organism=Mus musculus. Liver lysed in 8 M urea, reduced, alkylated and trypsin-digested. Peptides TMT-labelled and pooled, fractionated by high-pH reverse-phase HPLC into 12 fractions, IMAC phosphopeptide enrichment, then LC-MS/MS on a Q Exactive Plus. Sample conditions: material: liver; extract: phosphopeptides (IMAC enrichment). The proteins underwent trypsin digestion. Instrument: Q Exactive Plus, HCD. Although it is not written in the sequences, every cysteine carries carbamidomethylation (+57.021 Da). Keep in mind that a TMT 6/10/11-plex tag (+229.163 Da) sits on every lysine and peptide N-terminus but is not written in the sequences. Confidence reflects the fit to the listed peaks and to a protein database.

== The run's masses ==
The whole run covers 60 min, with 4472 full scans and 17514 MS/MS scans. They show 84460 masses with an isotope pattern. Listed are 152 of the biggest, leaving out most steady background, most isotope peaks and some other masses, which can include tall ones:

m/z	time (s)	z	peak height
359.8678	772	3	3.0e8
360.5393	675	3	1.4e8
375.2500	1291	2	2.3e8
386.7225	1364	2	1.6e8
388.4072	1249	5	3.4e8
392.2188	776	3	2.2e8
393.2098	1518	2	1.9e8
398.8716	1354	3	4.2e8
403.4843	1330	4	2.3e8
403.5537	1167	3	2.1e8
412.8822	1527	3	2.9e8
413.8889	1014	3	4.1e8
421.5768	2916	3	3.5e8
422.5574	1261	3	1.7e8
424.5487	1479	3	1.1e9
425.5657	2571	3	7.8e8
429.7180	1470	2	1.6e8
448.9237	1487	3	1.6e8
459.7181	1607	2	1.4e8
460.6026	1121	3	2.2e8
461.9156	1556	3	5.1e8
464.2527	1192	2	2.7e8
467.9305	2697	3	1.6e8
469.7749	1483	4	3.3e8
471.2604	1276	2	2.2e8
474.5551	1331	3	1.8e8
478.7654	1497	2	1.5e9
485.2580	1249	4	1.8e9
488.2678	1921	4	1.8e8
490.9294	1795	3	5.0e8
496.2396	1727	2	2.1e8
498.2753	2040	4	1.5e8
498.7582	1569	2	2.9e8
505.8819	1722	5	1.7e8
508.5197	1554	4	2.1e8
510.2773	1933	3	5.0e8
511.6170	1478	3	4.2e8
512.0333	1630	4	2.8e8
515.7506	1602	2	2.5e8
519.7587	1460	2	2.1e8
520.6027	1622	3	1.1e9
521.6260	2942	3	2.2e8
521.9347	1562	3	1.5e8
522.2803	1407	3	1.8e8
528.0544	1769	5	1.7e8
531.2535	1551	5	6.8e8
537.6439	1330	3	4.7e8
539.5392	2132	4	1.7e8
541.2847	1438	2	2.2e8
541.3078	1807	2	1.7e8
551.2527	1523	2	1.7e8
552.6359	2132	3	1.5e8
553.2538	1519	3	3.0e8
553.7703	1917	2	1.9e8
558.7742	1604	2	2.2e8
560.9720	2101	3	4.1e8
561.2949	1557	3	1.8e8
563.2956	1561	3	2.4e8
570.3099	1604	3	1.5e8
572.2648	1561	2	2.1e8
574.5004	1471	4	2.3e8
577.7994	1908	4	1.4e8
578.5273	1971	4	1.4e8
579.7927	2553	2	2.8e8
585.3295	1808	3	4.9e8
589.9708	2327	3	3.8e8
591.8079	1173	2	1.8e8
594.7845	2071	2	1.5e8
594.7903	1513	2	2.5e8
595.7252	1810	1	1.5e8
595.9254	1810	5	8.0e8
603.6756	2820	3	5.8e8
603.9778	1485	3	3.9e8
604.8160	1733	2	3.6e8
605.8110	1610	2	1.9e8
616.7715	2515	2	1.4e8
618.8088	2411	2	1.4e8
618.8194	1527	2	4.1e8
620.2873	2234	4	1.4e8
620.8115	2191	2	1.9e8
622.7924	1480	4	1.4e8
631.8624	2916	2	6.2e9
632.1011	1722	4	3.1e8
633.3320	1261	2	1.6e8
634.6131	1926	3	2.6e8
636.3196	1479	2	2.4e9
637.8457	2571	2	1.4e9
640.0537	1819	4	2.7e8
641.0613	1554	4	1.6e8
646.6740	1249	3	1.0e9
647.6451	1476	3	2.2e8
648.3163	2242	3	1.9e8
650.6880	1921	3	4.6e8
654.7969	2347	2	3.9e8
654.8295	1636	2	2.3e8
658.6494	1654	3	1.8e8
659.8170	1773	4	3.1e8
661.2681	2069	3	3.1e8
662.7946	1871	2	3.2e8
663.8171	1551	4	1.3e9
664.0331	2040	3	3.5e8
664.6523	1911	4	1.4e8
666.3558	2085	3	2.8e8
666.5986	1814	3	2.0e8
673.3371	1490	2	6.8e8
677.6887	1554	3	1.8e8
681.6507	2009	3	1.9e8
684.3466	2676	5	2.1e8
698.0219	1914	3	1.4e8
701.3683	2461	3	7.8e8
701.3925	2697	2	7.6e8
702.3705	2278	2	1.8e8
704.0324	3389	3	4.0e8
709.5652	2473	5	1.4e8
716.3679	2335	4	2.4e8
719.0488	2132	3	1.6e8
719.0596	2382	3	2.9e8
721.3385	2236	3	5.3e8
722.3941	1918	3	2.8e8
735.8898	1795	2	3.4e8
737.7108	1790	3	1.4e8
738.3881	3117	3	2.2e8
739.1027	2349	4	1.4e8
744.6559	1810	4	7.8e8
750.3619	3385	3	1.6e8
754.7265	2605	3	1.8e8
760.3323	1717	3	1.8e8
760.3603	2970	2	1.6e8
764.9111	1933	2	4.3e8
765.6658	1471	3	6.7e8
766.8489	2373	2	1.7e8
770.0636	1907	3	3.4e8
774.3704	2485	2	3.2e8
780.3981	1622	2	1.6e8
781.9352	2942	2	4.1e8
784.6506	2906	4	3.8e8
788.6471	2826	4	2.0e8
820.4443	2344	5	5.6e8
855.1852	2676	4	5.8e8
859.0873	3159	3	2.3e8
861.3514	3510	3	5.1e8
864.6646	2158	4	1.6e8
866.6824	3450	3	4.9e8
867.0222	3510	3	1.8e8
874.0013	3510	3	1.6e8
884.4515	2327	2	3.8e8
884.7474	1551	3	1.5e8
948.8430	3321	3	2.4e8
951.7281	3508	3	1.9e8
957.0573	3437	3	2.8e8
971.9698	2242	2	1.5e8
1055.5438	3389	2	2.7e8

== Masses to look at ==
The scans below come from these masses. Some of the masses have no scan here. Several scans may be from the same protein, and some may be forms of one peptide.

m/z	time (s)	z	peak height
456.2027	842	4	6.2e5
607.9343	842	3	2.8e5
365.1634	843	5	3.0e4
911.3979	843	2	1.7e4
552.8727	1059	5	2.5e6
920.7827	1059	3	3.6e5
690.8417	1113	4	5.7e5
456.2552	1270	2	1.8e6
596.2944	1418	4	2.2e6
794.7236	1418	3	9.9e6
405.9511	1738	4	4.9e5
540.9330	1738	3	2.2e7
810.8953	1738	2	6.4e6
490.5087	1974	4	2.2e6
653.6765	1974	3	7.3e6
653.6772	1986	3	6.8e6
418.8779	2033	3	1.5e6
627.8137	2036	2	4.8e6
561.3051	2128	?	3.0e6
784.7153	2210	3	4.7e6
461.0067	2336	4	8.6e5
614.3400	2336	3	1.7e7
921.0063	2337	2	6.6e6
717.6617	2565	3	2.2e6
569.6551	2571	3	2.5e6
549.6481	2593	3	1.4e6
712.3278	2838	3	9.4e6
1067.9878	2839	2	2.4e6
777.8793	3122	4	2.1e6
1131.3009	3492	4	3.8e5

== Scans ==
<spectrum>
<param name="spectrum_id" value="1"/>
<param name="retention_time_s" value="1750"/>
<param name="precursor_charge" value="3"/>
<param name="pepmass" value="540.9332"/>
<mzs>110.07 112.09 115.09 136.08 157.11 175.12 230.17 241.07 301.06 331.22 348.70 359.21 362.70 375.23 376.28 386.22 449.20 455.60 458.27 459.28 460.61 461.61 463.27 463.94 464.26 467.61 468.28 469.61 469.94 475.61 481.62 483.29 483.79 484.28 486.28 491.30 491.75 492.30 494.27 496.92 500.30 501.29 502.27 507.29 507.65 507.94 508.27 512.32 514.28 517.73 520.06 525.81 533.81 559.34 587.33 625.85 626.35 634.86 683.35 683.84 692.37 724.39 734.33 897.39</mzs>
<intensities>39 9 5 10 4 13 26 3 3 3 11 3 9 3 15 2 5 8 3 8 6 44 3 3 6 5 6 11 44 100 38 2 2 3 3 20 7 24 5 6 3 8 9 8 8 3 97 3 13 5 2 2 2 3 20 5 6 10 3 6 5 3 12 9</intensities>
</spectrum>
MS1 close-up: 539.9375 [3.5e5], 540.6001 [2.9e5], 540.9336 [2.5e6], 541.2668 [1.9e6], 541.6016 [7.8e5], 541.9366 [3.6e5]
Annotated peaks: {"508.27": "precursor-H3PO4+++", "110.07": "imm. H", "230.17": "cleaved tag", "491.30": "y2", "587.33": "b3", "376.28": "y1", "734.33": "y3", "136.08": "imm. Y", "362.70": "b4++", "897.39": "y4", "459.28": "b2", "517.73": "y5++", "449.20": "y4++", "331.22": "b1", "724.39": "b4", "559.34": "a3"}
ID: TQQHYY[Phospho]DK
Confidence in the match: 99%
Alternative assignments: nothing close
Source protein: Glycogen phosphorylase, liver form (Pygl, Q9ET01)

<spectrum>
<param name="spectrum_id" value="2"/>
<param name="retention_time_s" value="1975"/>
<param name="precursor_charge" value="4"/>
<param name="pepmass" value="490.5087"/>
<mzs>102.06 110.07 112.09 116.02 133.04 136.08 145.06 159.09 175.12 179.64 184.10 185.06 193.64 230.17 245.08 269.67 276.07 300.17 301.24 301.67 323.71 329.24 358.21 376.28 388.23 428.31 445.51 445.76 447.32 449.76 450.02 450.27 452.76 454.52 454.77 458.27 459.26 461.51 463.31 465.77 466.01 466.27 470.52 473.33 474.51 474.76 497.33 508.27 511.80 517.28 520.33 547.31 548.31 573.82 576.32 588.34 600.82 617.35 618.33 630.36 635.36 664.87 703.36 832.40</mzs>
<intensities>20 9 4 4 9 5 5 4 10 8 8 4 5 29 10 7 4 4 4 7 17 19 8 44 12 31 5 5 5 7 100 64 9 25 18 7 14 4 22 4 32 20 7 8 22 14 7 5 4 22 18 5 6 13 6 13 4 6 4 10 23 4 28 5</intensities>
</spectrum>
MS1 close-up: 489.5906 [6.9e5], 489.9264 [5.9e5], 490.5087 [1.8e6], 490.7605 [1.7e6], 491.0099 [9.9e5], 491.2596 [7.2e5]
Annotated peaks: {"466.01": "precursor-H3PO4++++", "230.17": "cleaved tag", "517.28": "y7++", "474.51": "precursor-CH4SO++++", "102.06": "imm. E", "466.27": "precursor-H3PO4++++ M+1", "323.71": "y4++", "474.76": "precursor-CH4SO++++ M+1", "573.82": "y8++", "388.23": "y5++", "630.36": "y9++", "175.12": "y1", "452.76": "y6++", "358.21": "b4-H3PO4++", "301.67": "b3-H3PO4++", "193.64": "b1++", "508.27": "y7-H2O++", "664.87": "y10-H3PO4++", "112.09": "imm. R-NH3"}
ID: RM[Oxidation]S[Phospho]LIEEEGGKR
Confidence in the match: 99%
Alternative assignments: nothing close
Source protein: Glycogen phosphorylase, liver form (Pygl, Q9ET01)

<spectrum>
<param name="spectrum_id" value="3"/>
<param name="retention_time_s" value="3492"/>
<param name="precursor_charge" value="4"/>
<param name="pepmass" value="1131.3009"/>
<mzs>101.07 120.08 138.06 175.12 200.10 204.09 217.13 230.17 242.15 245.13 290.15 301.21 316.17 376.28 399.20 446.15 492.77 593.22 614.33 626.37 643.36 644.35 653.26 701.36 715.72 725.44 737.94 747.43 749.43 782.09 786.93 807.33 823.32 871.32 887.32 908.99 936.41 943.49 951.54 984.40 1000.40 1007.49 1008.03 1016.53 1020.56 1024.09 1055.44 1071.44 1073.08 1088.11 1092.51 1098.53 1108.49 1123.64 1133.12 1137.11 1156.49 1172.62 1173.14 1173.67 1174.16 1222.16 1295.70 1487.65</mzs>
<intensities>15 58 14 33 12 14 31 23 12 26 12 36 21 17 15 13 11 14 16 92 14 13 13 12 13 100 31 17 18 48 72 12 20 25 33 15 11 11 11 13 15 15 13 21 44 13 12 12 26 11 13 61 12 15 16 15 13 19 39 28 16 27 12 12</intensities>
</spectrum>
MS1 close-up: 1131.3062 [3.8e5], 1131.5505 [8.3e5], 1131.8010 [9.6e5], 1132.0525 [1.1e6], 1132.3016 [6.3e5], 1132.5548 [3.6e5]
Annotated peaks: {"725.44": "b5", "626.37": "b4", "786.93": "b10++", "120.08": "imm. F", "1020.56": "b8-H3PO4", "301.21": "b1", "175.12": "y1", "887.32": "y7", "217.13": "internal-PF-CO", "737.94": "b10-H3PO4++", "1222.16": "b18++", "245.13": "internal-PF", "1073.08": "b15++", "230.17": "cleaved tag", "1016.53": "b14++", "316.17": "internal-PFA", "823.32": "y7-CH4SO", "1172.62": "b17++", "1000.40": "y8", "1123.64": "b17-H3PO4++", "1137.11": "b16++", "101.07": "imm. Q", "908.99": "b12++", "1024.09": "b15-H3PO4++", "1008.03": "b14-NH3++", "653.26": "y5", "701.36": "internal-PFSQIQ", "1071.44": "y9", "1108.49": "y10-CH4SO", "242.15": "internal-QI", "1487.65": "y13", "290.15": "y2", "200.10": "internal-QA", "936.41": "y8-CH4SO", "1088.11": "b16-H3PO4++", "943.49": "b13-H2O++", "951.54": "b7"}
ID: APLDVPES[Phospho]PKPFSQIQAVFAGSDDPFATALSM[Oxidation]SEM[Oxidation]DR
Confidence in the match: 99%
Alternative assignments: nothing close
Source protein: Trafficking protein particle complex subunit 12 (Trappc12, Q8K2L8)

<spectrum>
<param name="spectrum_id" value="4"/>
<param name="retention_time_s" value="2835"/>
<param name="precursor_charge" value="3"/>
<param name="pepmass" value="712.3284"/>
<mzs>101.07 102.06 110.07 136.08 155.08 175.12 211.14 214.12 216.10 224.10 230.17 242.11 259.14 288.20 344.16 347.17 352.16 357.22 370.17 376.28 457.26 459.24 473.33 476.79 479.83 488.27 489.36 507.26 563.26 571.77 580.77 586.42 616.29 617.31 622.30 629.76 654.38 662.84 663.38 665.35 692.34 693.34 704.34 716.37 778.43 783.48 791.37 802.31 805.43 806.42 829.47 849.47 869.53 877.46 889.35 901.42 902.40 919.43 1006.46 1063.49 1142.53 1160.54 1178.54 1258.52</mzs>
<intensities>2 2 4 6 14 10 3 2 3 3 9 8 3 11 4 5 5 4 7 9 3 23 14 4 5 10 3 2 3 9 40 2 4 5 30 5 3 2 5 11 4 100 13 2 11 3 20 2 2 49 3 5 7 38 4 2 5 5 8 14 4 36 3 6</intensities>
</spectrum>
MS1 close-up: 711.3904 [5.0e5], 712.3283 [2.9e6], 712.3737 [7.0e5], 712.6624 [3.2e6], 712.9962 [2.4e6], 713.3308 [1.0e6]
Annotated peaks: {"693.34": "b5", "806.42": "b6", "580.77": "y11-H3PO4++", "877.46": "b7", "1160.54": "y11-H3PO4", "622.30": "b4", "459.24": "b3", "791.37": "y7-H3PO4", "1063.49": "y10-H3PO4", "155.08": "internal-PG", "704.34": "y6-H3PO4", "778.43": "a6", "288.20": "y2", "665.35": "a5", "488.27": "y4-H3PO4", "175.12": "y1", "230.17": "cleaved tag", "242.11": "internal-PGS", "1006.46": "y9-H3PO4", "370.17": "internal-PGSQ", "136.08": "imm. Y", "1258.52": "y11", "629.76": "y11++", "849.47": "a7", "919.43": "y8-H3PO4", "617.31": "y5-H3PO4", "616.29": "y12-H3PO4++", "357.22": "y3-H3PO4", "889.35": "y7", "216.10": "internal-SQ", "224.10": "internal-PGS-H2O", "101.07": "imm. Q", "102.06": "imm. E"}
ID: GGDYALAPGSQSSEMS[Phospho]LR
Confidence in the match: 99%
Alternative assignments: nothing close
Source protein: H-2 class I histocompatibility antigen, D-B alpha chain (H2-D1, P01899) (or a close relative)

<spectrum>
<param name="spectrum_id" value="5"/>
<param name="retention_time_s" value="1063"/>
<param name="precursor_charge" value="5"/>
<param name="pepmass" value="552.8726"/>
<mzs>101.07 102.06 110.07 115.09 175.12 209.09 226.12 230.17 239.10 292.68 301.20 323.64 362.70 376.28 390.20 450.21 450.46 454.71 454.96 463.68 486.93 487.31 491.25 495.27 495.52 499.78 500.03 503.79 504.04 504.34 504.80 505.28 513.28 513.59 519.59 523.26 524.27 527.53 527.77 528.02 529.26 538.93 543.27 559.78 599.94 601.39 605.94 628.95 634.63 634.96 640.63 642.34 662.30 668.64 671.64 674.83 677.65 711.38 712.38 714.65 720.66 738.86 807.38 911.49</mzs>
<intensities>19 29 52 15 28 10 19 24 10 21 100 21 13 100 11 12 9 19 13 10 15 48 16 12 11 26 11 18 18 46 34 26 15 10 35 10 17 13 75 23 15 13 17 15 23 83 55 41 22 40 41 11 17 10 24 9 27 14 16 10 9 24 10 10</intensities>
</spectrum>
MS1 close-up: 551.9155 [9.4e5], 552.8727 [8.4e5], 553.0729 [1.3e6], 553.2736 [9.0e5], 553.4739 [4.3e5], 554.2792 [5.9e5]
Annotated peaks: {"301.20": "y3++", "376.28": "y1", "601.39": "y3", "605.94": "b13+++", "110.07": "imm. H", "487.31": "y2-NH3", "634.96": "b14+++", "102.06": "imm. E", "677.65": "b15+++", "738.86": "b10++", "230.17": "cleaved tag", "292.68": "y3-NH3++", "101.07": "imm. Q", "226.12": "internal-PQ", "491.25": "b6++", "559.78": "b7++", "362.70": "b4++", "807.38": "b11++", "720.66": "b16+++"}
ID: QQHTQEHTQEHSDSQEPQK
Confidence in the match: 99%
Alternative assignments: nothing close
Source protein: Peroxisome assembly protein 26 (Pex26, Q8BGI5)

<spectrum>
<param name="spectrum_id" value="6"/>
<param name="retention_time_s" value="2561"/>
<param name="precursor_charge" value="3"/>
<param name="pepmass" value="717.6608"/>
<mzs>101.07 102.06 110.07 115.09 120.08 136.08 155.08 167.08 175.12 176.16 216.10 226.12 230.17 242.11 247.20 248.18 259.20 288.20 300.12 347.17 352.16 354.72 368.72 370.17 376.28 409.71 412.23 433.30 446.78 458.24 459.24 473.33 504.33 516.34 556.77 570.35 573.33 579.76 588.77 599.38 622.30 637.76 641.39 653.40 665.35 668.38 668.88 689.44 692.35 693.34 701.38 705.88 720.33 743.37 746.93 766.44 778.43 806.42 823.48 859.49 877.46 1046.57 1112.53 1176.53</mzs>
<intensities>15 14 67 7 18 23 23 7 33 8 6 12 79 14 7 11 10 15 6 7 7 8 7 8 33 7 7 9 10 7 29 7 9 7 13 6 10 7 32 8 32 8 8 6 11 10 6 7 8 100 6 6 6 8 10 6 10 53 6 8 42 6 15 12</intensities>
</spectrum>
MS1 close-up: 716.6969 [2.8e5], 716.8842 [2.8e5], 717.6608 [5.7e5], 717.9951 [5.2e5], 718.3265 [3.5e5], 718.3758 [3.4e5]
Annotated peaks: {"693.34": "b5", "230.17": "cleaved tag", "806.42": "b6", "877.46": "b7", "175.12": "y1", "622.30": "b4", "588.77": "y11-H3PO4++", "459.24": "b3", "136.08": "imm. Y", "101.07": "imm. Q", "288.20": "y2", "242.11": "internal-PGS", "102.06": "imm. E", "226.12": "internal-APG", "1176.53": "y11-H3PO4", "665.35": "a5", "778.43": "a6", "259.20": "a1", "637.76": "y11++", "370.17": "internal-PGSQ"}
ID: GGDYALAPGSQSSEM[Oxidation]S[Phospho]LR
Confidence in the match: 50%
Alternative assignments: GGDYALAPGSQSS[Phospho]EM[Oxidation]SLR (confidence 30%); GGDYALAPGSQS[Phospho]SEM[Oxidation]SLR (confidence 10%)
Source protein: H-2 class I histocompatibility antigen, D-B alpha chain (H2-D1, P01899) (or a close relative)

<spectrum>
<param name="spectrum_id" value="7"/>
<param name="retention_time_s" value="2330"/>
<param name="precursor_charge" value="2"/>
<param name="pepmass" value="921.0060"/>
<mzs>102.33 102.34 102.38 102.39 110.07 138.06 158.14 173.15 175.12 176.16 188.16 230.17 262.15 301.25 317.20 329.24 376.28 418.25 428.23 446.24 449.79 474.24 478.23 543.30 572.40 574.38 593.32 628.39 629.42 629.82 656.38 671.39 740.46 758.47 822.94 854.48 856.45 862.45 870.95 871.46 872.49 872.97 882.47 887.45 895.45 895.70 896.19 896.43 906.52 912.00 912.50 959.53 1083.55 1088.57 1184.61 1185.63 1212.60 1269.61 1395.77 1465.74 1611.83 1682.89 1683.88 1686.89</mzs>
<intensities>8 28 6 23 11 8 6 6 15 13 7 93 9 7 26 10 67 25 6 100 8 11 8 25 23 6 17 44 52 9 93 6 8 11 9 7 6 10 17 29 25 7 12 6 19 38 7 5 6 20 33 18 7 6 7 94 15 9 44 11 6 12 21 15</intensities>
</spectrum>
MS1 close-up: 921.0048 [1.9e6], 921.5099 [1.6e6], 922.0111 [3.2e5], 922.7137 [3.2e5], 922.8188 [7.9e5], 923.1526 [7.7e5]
Annotated peaks: {"446.24": "b2", "1185.63": "y9", "656.38": "b4", "230.17": "cleaved tag", "376.28": "y1", "629.42": "y4", "628.39": "a4", "1395.77": "y11", "912.50": "precursor-NH3++", "317.20": "b1", "418.25": "a2", "543.30": "b3", "872.49": "y6", "572.40": "y3", "912.00": "precursor-H2O++", "959.53": "y7", "593.32": "y9++", "1212.60": "b9", "882.47": "b6", "1465.74": "b12", "758.47": "y5", "1269.61": "b10", "1083.55": "b8", "854.48": "a6", "1088.57": "y8", "428.23": "b2-H2O"}
ID: SEPIPESNEGPVK
Confidence in the match: 99%
Alternative assignments: nothing close
Source protein: Protein disulfide-isomerase A3 (Pdia3, P27773)

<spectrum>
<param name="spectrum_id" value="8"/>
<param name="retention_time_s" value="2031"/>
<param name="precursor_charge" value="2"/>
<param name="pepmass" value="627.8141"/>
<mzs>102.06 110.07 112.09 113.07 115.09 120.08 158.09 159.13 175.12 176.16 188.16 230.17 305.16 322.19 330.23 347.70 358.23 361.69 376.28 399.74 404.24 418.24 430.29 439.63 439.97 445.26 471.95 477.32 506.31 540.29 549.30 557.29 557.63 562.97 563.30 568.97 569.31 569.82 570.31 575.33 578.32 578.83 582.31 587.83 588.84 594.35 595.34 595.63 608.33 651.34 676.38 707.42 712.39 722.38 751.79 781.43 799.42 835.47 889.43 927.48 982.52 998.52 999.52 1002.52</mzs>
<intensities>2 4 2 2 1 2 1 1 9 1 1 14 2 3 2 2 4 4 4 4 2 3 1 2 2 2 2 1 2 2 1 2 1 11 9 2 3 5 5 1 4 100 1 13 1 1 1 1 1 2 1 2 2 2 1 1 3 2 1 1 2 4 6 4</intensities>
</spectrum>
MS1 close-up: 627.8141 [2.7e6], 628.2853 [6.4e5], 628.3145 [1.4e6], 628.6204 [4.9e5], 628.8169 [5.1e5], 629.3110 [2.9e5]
Annotated peaks: {"578.83": "precursor-H3PO4++", "230.17": "cleaved tag", "175.12": "y1", "110.07": "imm. H", "361.69": "b5-H3PO4++", "358.23": "b1", "799.42": "y7-H3PO4", "418.24": "b6-H3PO4++", "322.19": "y2", "506.31": "y4", "835.47": "b6-H3PO4", "722.38": "b5-H3PO4", "112.09": "imm. R-NH3", "445.26": "b2", "651.34": "b4-H3PO4", "120.08": "imm. F", "712.39": "y6-H3PO4", "305.16": "y2-NH3", "330.23": "a1", "575.33": "y5-H3PO4", "158.09": "y1-NH3", "582.31": "b3"}
ID: QSHS[Phospho]ALFR
Confidence in the match: 99%
Alternative assignments: nothing close
Source protein: H(+)/Cl(-) exchange transporter 7 (Clcn7, O70496)

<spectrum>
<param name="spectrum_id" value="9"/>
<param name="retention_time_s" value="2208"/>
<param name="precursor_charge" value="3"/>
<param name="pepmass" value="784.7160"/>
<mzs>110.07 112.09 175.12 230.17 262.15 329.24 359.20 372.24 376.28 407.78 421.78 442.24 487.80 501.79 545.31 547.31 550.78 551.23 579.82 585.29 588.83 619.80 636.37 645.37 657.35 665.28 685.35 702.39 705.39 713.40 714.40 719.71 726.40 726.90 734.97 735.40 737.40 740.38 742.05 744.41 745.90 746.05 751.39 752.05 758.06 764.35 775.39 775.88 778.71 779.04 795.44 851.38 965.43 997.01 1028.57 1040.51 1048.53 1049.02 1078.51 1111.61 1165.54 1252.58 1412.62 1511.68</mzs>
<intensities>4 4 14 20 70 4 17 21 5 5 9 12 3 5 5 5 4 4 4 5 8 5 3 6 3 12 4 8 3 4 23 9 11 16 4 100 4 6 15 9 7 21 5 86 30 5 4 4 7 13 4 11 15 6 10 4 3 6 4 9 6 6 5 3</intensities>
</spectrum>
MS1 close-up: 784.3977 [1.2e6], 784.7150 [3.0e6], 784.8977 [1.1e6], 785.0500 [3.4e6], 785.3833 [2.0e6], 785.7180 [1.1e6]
Annotated peaks: {"752.05": "precursor-H3PO4+++", "262.15": "y2", "372.24": "b3-H3PO4++", "230.17": "cleaved tag", "965.43": "y9", "175.12": "y1", "779.04": "precursor-NH3+++", "665.28": "y6", "851.38": "y8", "421.78": "b4-H3PO4++", "588.83": "b7-H3PO4++", "702.39": "b9-H3PO4++", "745.90": "b10-H3PO4++", "778.71": "precursor-H2O+++", "1165.54": "y11", "1252.58": "y12", "645.37": "b8-H3PO4++", "997.01": "b15-H3PO4++", "764.35": "y7", "545.31": "b6-H3PO4++", "1412.62": "y13", "501.79": "b5-H3PO4++", "585.29": "b6-H2O++", "685.35": "b8-H2O++", "112.09": "imm. R-NH3", "1078.51": "y10", "550.78": "b5++", "795.44": "b11-H3PO4++", "1511.68": "y14"}
ID: KSS[Phospho]VCSSLNSVNSSDSR
Confidence in the match: 70%
Alternative assignments: KS[Phospho]SVCSSLNSVNSSDSR (confidence 30%)
Source protein: Protein MTSS 1 (Mtss1, Q8R1S4)

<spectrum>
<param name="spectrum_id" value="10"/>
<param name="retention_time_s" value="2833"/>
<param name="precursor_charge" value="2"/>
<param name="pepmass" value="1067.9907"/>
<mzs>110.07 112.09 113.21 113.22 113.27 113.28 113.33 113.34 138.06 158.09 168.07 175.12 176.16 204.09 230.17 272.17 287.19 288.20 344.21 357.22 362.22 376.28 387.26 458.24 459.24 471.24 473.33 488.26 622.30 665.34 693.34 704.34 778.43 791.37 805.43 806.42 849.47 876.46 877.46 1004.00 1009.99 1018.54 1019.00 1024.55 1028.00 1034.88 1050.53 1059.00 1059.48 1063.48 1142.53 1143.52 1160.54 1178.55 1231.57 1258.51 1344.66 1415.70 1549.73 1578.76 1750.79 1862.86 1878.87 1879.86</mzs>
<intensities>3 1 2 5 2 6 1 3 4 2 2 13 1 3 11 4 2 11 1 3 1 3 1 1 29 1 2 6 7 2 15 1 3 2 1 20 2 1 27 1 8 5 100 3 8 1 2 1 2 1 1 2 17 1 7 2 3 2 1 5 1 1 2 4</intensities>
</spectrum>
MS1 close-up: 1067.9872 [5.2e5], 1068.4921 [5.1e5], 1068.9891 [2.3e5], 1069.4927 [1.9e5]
The same neutral mass as scan 4, at another charge and at about the same time. Shared peaks include scan 4's b3, b4, b5, b6, b7, y1, y2 and y11.
Annotated peaks: {"1019.00": "precursor-H3PO4++", "459.24": "b3", "877.46": "b7", "806.42": "b6", "1160.54": "y11-H3PO4", "693.34": "b5", "175.12": "y1", "288.20": "y2", "230.17": "cleaved tag", "622.30": "b4", "1231.57": "y12-H3PO4", "488.26": "y4-H3PO4", "1578.76": "y15-H3PO4", "778.43": "a6", "1344.66": "y13-H3PO4", "357.22": "y3-H3PO4", "665.34": "a5", "1258.51": "y11", "287.19": "b1", "849.47": "a7", "158.09": "y1-NH3", "1415.70": "y14-H3PO4", "1059.48": "precursor-NH3++", "791.37": "y7-H3PO4", "1549.73": "b14", "344.21": "b2", "1063.48": "y10-H3PO4", "704.34": "y6-H3PO4", "112.09": "imm. R-NH3"}
ID: GGDYALAPGSQSSEMS[Phospho]LR
Confidence in the match: 99%
Alternative assignments: nothing close
Source protein: H-2 class I histocompatibility antigen, D-B alpha chain (H2-D1, P01899) (or a close relative)

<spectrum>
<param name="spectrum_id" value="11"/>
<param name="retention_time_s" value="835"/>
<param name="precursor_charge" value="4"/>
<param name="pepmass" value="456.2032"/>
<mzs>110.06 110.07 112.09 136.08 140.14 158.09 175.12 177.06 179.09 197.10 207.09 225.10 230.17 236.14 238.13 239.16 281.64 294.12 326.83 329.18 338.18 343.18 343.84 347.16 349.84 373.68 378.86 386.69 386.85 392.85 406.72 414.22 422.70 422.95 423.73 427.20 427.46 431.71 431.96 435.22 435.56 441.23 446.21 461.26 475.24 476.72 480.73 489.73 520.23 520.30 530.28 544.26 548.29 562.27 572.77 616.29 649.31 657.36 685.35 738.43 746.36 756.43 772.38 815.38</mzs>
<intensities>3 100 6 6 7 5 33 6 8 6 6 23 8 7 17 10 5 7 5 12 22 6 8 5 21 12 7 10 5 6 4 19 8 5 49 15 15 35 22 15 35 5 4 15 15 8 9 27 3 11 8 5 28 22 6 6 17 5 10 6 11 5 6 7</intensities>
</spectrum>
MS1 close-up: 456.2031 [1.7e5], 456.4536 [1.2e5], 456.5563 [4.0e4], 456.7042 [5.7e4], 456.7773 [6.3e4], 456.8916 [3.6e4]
Annotated peaks: {"110.07": "imm. H", "431.71": "precursor-H3PO4++++", "175.12": "y1", "548.29": "b4", "489.73": "b8-H3PO4++", "225.10": "internal-SH", "431.96": "precursor-H3PO4++++ M+1", "562.27": "y4", "338.18": "y2", "649.31": "y5", "238.13": "y3++", "461.26": "b3", "475.24": "y3", "373.68": "y6++", "746.36": "y6", "386.69": "b6++", "685.35": "b5", "476.72": "y8-H3PO4++", "230.17": "cleaved tag", "530.28": "b4-H2O", "815.38": "y7-H3PO4", "772.38": "b6", "343.18": "b5++", "136.08": "imm. Y", "207.09": "internal-SH-H2O", "112.09": "imm. R-NH3", "197.10": "internal-SH-CO", "657.36": "a5", "544.26": "y4-H2O", "281.64": "y4++", "158.09": "y1-NH3", "446.21": "b7-H2O++"}
ID: SSGSHSHS[Phospho]PSSHYR
Confidence in the match: 99%
Alternative assignments: nothing close
Source protein: Protein MTSS 1 (Mtss1, Q8R1S4)

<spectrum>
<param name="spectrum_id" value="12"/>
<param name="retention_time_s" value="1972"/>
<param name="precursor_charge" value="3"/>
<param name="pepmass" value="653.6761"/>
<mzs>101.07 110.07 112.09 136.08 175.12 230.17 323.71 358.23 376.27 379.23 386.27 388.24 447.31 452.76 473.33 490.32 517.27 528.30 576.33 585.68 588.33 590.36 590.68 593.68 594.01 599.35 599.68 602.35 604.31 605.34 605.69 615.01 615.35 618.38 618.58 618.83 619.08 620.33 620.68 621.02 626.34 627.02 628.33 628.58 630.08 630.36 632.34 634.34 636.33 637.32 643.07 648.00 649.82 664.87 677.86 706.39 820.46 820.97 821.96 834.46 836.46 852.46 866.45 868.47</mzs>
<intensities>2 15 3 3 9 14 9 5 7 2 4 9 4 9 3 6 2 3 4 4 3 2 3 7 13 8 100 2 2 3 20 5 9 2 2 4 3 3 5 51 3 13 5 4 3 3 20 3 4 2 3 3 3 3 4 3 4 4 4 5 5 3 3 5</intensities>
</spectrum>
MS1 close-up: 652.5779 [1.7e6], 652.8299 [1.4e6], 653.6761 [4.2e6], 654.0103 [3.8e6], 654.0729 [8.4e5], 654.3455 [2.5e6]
The same neutral mass as scan 2, at another charge and at about the same time. Recurring here: that scan's y1, y4++, y5++, y6++, y7++ and y9++.
Annotated peaks: {"621.02": "precursor-H3PO4+++", "632.34": "precursor-CH4SO+++", "230.17": "cleaved tag", "388.24": "y5++", "323.71": "y4++", "452.76": "y6++", "175.12": "y1", "386.27": "b1", "664.87": "y10-H3PO4++", "648.00": "precursor-NH3+++", "112.09": "imm. R-NH3", "630.36": "y9++", "379.23": "y5-H2O++", "517.27": "y7++"}
ID: RM[Oxidation]S[Phospho]LIEEEGGKR
Confidence in the match: 99%
Alternative assignments: nothing close
Source protein: Glycogen phosphorylase, liver form (Pygl, Q9ET01)

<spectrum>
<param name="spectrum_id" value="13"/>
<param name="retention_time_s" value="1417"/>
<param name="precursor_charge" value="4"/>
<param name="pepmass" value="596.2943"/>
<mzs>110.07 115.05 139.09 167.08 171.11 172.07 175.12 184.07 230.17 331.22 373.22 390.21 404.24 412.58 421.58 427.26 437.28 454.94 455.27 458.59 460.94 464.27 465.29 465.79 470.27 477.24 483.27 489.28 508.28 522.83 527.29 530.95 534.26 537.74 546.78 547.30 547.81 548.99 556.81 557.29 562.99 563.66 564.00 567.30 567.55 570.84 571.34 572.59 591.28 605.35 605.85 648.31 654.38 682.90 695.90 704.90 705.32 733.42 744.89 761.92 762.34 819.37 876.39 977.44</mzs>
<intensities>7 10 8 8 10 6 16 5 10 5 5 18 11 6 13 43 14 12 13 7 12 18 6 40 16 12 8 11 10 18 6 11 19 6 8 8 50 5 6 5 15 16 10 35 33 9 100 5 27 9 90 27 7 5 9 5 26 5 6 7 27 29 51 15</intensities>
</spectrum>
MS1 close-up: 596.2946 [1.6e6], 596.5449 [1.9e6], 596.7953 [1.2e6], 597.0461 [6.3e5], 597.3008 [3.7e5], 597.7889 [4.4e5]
Annotated peaks: {"571.34": "b7++", "605.85": "b8-H3PO4++", "876.39": "y12", "465.79": "b5++", "819.37": "y11", "648.31": "y8", "762.34": "y10", "591.28": "y7", "705.32": "y9", "534.26": "y6", "390.21": "y4", "175.12": "y1", "977.44": "y13", "437.28": "b4++", "477.24": "y5", "115.05": "internal-GG", "230.17": "cleaved tag", "654.38": "b9-H3PO4++", "761.92": "b12-H3PO4++", "172.07": "internal-GGG", "537.74": "y14++", "744.89": "b10-H2O++", "704.90": "b10-H3PO4++", "733.42": "b11-H3PO4++"}
ID: KQSAGPNS[Phospho]PTGGGGGGGSGGTR
Confidence in the match: 99%
Alternative assignments: nothing close
Source protein: Zinc finger SWIM domain-containing protein 8 (Zswim8, Q3UHH1)

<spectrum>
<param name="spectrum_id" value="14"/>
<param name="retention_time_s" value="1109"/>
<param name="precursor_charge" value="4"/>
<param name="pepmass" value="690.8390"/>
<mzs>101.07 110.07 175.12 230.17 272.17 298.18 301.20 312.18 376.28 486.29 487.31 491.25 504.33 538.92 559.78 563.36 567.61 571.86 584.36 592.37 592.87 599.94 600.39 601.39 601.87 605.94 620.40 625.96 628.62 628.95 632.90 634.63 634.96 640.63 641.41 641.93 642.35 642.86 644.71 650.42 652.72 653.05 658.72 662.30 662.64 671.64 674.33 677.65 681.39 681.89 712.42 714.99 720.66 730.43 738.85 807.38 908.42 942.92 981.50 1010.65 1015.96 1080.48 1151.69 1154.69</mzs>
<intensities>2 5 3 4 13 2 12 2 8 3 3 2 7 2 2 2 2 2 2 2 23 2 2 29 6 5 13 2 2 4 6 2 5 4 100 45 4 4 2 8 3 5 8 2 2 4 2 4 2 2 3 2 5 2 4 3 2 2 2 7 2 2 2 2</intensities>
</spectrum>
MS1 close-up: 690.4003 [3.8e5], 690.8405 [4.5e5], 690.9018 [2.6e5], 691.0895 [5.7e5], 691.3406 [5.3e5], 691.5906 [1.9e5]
Same neutral mass as scan 5, in a different charge state. Shared peaks include that scan's b11++, b13+++, b14+++, b15+++, b16+++, y1, y3 and y3++.
Annotated peaks: {"601.39": "y3", "301.20": "y3++", "376.28": "y1", "504.33": "y2", "605.94": "b13+++", "110.07": "imm. H", "720.66": "b16+++", "634.96": "b14+++", "230.17": "cleaved tag", "677.65": "b15+++", "738.85": "b10++", "487.31": "y2-NH3", "807.38": "b11++", "712.42": "y4-H2O", "486.29": "b2", "1015.96": "b15++", "730.43": "y4", "584.36": "y3-NH3", "908.42": "b13++", "567.61": "b12+++", "1080.48": "b16++", "942.92": "b14-H2O++", "101.07": "imm. Q", "674.33": "b9++", "559.78": "b7++", "491.25": "b6++", "981.50": "b6", "312.18": "b3++"}
ID: QQHTQEHTQEHSDSQEPQK
Confidence in the match: 99%
Alternative assignments: nothing close
Source protein: Peroxisome assembly protein 26 (Pex26, Q8BGI5)

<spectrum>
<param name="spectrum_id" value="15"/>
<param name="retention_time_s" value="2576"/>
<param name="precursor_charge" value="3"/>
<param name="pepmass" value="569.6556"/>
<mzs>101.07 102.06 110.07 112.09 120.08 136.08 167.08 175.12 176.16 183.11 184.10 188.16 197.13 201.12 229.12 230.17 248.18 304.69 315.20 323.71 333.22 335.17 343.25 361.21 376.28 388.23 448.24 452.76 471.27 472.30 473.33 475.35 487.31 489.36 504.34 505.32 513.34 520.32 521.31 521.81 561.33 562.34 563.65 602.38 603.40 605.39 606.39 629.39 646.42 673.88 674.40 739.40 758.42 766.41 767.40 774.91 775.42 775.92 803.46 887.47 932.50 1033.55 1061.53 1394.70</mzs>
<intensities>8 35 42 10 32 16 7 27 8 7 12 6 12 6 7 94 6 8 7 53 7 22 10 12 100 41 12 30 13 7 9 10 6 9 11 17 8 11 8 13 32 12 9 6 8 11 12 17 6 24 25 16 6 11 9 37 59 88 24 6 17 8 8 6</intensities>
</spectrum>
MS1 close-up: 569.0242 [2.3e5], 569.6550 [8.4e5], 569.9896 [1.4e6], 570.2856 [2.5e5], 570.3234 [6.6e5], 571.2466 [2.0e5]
Against scan 2, the neutral mass is about 252.06 Da lighter. The peaks in common include that scan's y1, y4++, y5++ and y6++.
Annotated peaks: {"230.17": "cleaved tag", "323.71": "y4++", "388.23": "y5++", "102.06": "imm. E", "561.33": "b3", "452.76": "y6++", "175.12": "y1", "674.40": "b4", "803.46": "b5", "673.88": "y10++", "932.50": "b6", "629.39": "y4-NH3", "448.24": "b2", "361.21": "b1", "112.09": "imm. R-NH3", "563.65": "precursor-H2O+++", "1061.53": "b7", "1033.55": "y7", "333.22": "a1", "315.20": "y4-NH3++", "646.42": "y4", "887.47": "y6-NH3"}
ID: MSLIEEEGGKR
Confidence in the match: 99%
Alternative assignments: nothing close
Source protein: Glycogen phosphorylase, liver form (Pygl, Q9ET01)

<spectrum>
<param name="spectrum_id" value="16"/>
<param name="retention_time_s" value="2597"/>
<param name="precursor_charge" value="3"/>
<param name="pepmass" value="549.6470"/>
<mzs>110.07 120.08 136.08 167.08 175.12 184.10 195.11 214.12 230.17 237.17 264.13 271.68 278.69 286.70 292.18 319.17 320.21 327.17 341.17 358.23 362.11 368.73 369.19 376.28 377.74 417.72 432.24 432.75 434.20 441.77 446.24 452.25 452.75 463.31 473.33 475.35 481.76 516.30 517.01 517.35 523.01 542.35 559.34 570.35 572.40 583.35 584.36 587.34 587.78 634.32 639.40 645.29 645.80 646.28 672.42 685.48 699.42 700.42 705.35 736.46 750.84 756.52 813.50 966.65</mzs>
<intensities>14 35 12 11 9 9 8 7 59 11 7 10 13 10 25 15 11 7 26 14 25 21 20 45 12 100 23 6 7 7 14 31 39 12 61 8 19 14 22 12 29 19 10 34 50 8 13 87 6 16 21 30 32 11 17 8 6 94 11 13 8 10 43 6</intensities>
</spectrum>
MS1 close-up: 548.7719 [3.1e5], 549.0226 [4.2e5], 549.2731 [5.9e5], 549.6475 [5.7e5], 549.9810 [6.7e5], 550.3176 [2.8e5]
Annotated peaks: {"417.72": "y5++", "700.42": "b5", "587.34": "b4", "473.33": "y2", "230.17": "cleaved tag", "376.28": "y1", "813.50": "b6", "362.11": "internal-PPS[Phospho]", "639.40": "y4-H3PO4", "368.73": "y5-H3PO4++", "369.19": "y4++", "542.35": "y3-H3PO4", "672.42": "a5", "516.30": "b3", "358.23": "b1", "736.46": "y5-H3PO4", "320.21": "y4-H3PO4++", "237.17": "y2++", "271.68": "y3-H3PO4++", "559.34": "a4", "195.11": "internal-PP"}
ID: QTGAILPPS[Phospho]PK
Confidence in the match: 99%
Alternative assignments: nothing close
Source protein: Lipoamide acyltransferase component of branched-chain alpha-keto acid dehydrogenase complex, mitochondrial (Dbt, P53395)

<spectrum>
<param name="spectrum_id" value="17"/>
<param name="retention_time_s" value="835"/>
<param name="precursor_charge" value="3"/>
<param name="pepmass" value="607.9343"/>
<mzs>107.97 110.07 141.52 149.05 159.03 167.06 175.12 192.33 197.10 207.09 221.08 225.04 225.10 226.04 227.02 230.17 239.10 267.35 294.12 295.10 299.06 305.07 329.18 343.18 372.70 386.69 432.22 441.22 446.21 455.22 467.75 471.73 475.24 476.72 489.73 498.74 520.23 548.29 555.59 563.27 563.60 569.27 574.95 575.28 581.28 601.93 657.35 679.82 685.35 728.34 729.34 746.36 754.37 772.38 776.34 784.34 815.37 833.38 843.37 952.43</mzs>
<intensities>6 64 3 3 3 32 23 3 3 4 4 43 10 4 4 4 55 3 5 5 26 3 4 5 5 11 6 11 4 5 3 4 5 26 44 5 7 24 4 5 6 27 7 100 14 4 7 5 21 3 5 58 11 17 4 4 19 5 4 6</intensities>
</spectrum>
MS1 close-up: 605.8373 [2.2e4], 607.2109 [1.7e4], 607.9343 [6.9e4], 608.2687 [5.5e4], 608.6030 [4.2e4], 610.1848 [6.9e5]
Same neutral mass as scan 11, at another charge and at about the same time. The peaks in common include that scan's b4, b5, b5++, b6, b6++, y1, y3 and y6.
Annotated peaks: {"575.28": "precursor-H3PO4+++", "110.07": "imm. H", "746.36": "y6", "489.73": "b8-H3PO4++", "476.72": "y8-H3PO4++", "548.29": "b4", "175.12": "y1", "685.35": "b5", "815.37": "y7-H3PO4", "772.38": "b6", "386.69": "b6++", "754.37": "b6-H2O", "225.10": "internal-SH", "657.35": "a5", "520.23": "y9-H3PO4++", "952.43": "y8-H3PO4", "729.34": "y6-NH3", "343.18": "b5++", "475.24": "y3", "455.22": "b7++", "207.09": "internal-SH-H2O", "446.21": "b7-H2O++", "601.93": "precursor-H2O+++", "230.17": "cleaved tag", "728.34": "y6-H2O", "305.07": "internal-HS[Phospho]", "197.10": "internal-SH-CO"}
ID: SSGSHSHS[Phospho]PSSHYR
Confidence in the match: 99%
Alternative assignments: nothing close
Source protein: Protein MTSS 1 (Mtss1, Q8R1S4)

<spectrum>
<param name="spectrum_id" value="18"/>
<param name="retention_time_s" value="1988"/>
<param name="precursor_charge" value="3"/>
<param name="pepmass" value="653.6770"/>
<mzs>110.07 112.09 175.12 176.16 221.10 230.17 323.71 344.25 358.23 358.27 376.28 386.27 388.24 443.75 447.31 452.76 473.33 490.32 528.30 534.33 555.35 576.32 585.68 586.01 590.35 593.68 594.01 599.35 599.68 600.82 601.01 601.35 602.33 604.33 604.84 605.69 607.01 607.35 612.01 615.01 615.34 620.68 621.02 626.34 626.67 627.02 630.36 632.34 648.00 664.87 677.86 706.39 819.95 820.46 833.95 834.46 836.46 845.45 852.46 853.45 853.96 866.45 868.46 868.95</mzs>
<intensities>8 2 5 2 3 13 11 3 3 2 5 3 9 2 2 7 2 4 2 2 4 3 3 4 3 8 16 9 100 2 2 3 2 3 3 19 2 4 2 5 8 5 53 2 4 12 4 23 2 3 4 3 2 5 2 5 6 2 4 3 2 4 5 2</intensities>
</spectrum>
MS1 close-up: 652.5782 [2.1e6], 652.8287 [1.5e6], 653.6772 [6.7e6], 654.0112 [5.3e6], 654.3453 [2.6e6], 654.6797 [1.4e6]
Same precursor as scan 12 and at about the same time. Recurring here: scan 12's b1, y1, y4++, y5++, y6++ and y9++.
Annotated peaks: {"621.02": "precursor-H3PO4+++", "632.34": "precursor-CH4SO+++", "230.17": "cleaved tag", "323.71": "y4++", "388.24": "y5++", "452.76": "y6++", "175.12": "y1", "630.36": "y9++", "386.27": "b1", "664.87": "y10-H3PO4++", "648.00": "precursor-NH3+++", "112.09": "imm. R-NH3", "443.75": "y6-H2O++", "602.33": "b3-H3PO4", "358.27": "a1"}
ID: RM[Oxidation]S[Phospho]LIEEEGGKR
Confidence in the match: 98%
Alternative assignments: nothing close
Source protein: Glycogen phosphorylase, liver form (Pygl, Q9ET01)

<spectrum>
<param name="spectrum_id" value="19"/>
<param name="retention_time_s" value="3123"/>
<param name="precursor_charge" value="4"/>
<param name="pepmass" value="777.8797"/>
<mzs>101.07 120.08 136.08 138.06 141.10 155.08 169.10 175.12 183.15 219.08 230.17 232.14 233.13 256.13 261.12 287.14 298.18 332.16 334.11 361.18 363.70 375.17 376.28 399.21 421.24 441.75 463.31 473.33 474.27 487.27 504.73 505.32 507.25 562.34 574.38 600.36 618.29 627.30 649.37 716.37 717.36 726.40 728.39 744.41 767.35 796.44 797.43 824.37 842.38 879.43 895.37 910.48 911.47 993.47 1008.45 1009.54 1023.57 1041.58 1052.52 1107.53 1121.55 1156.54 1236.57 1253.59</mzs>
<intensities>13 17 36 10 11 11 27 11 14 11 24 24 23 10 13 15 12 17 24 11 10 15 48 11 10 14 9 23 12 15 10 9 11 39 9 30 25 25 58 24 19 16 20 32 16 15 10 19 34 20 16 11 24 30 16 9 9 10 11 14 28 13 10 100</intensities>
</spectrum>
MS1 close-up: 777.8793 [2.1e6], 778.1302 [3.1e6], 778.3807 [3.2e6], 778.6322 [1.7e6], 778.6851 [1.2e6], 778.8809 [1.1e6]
Annotated peaks: {"1253.59": "y10", "136.08": "imm. Y", "842.38": "b6", "744.41": "b6-H3PO4", "600.36": "b4-H3PO4", "993.47": "y8", "1121.55": "b9-H2O", "169.10": "internal-PA", "627.30": "y10++", "618.29": "y10-H2O++", "232.14": "y2", "716.37": "y6", "230.17": "cleaved tag", "233.13": "internal-PY-CO", "879.43": "y7", "824.37": "b6-H2O", "332.16": "internal-PAY", "767.35": "b5-H2O", "487.27": "b3-H3PO4", "375.17": "internal-PYN", "287.14": "internal-TGQ", "1156.54": "y9", "101.07": "imm. Q", "261.12": "internal-PY", "474.27": "y4", "298.18": "internal-PLS", "155.08": "internal-GP", "361.18": "y3", "175.12": "y1", "1052.52": "b8", "141.10": "internal-PA-CO", "1041.58": "b9-H3PO4", "1236.57": "y10-NH3", "256.13": "internal-SPA"}
ID: TS[Phospho]SISGPLSPAYTGQVPYNYNQLEGR
Confidence in the match: 45%
Alternative assignments: TSS[Phospho]ISGPLSPAYTGQVPYNYNQLEGR (confidence 40%); T[Phospho]SSISGPLSPAYTGQVPYNYNQLEGR (confidence 10%)
Source protein: Isoform 2 of Spectrin beta chain, non-erythrocytic 1 (Sptbn1, Q62261-2)

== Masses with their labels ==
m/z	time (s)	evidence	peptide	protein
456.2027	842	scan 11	SSGSHSHS[Phospho]PSSHYR	Mtss1
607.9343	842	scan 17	SSGSHSHS[Phospho]PSSHYR	Mtss1
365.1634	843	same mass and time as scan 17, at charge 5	SSGSHSHS[Phospho]PSSHYR	Mtss1
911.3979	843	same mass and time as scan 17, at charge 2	SSGSHSHS[Phospho]PSSHYR	Mtss1
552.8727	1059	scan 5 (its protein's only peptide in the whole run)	QQHTQEHTQEHSDSQEPQK	Pex26 (rests on one peptide)
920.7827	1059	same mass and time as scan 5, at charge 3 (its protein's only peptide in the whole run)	QQHTQEHTQEHSDSQEPQK	Pex26 (rests on one peptide)
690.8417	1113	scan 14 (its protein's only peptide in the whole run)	QQHTQEHTQEHSDSQEPQK	Pex26 (rests on one peptide)
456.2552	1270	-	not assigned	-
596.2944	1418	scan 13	KQSAGPNS[Phospho]PTGGGGGGGSGGTR	Zswim8
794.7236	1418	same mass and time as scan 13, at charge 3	KQSAGPNS[Phospho]PTGGGGGGGSGGTR	Zswim8
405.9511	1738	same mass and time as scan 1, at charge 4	TQQHYY[Phospho]DK	Pygl
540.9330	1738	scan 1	TQQHYY[Phospho]DK	Pygl
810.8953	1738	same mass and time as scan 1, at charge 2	TQQHYY[Phospho]DK	Pygl
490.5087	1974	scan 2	RM[Oxidation]S[Phospho]LIEEEGGKR	Pygl
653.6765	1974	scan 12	RM[Oxidation]S[Phospho]LIEEEGGKR	Pygl
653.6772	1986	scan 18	RM[Oxidation]S[Phospho]LIEEEGGKR	Pygl
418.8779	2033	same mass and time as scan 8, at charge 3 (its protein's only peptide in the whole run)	QSHS[Phospho]ALFR	Clcn7 (rests on one peptide)
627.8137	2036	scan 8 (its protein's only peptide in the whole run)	QSHS[Phospho]ALFR	Clcn7 (rests on one peptide)
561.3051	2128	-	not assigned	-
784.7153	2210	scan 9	KSS[Phospho]VCSSLNSVNSSDSR (site uncertain)	Mtss1
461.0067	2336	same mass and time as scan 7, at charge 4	SEPIPESNEGPVK	Pdia3
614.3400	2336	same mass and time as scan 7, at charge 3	SEPIPESNEGPVK	Pdia3
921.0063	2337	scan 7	SEPIPESNEGPVK	Pdia3
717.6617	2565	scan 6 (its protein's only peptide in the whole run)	GGDYALAPGSQSSEM[Oxidation]S[Phospho]LR (site uncertain)	H2-D1 (or a close relative) (rests on one peptide)
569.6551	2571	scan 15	MSLIEEEGGKR	Pygl
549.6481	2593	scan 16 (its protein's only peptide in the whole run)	QTGAILPPS[Phospho]PK	Dbt (rests on one peptide)
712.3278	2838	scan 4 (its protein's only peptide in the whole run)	GGDYALAPGSQSSEMS[Phospho]LR	H2-D1 (or a close relative) (rests on one peptide)
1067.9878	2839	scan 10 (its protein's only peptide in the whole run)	GGDYALAPGSQSSEMS[Phospho]LR	H2-D1 (or a close relative) (rests on one peptide)
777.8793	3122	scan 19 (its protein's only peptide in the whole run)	TS[Phospho]SISGPLSPAYTGQVPYNYNQLEGR (site uncertain)	Sptbn1 (rests on one peptide)
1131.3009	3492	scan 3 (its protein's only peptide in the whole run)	APLDVPES[Phospho]PKPFSQIQAVFAGSDDPFATALSM[Oxidation]SEM[Oxidation]DR	Trappc12 (rests on one peptide)

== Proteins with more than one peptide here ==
- Scans 1, 2, 12, 15 and 18: 3 peptides of Glycogen phosphorylase, liver form (Pygl, Q9ET01). These scans cover residues 71-78 and 428-439 of its 850 residues.
- Scans 9, 11 and 17: 2 peptides of Protein MTSS 1 (Mtss1, Q8R1S4). These scans cover residues 274-304 of its 759 residues.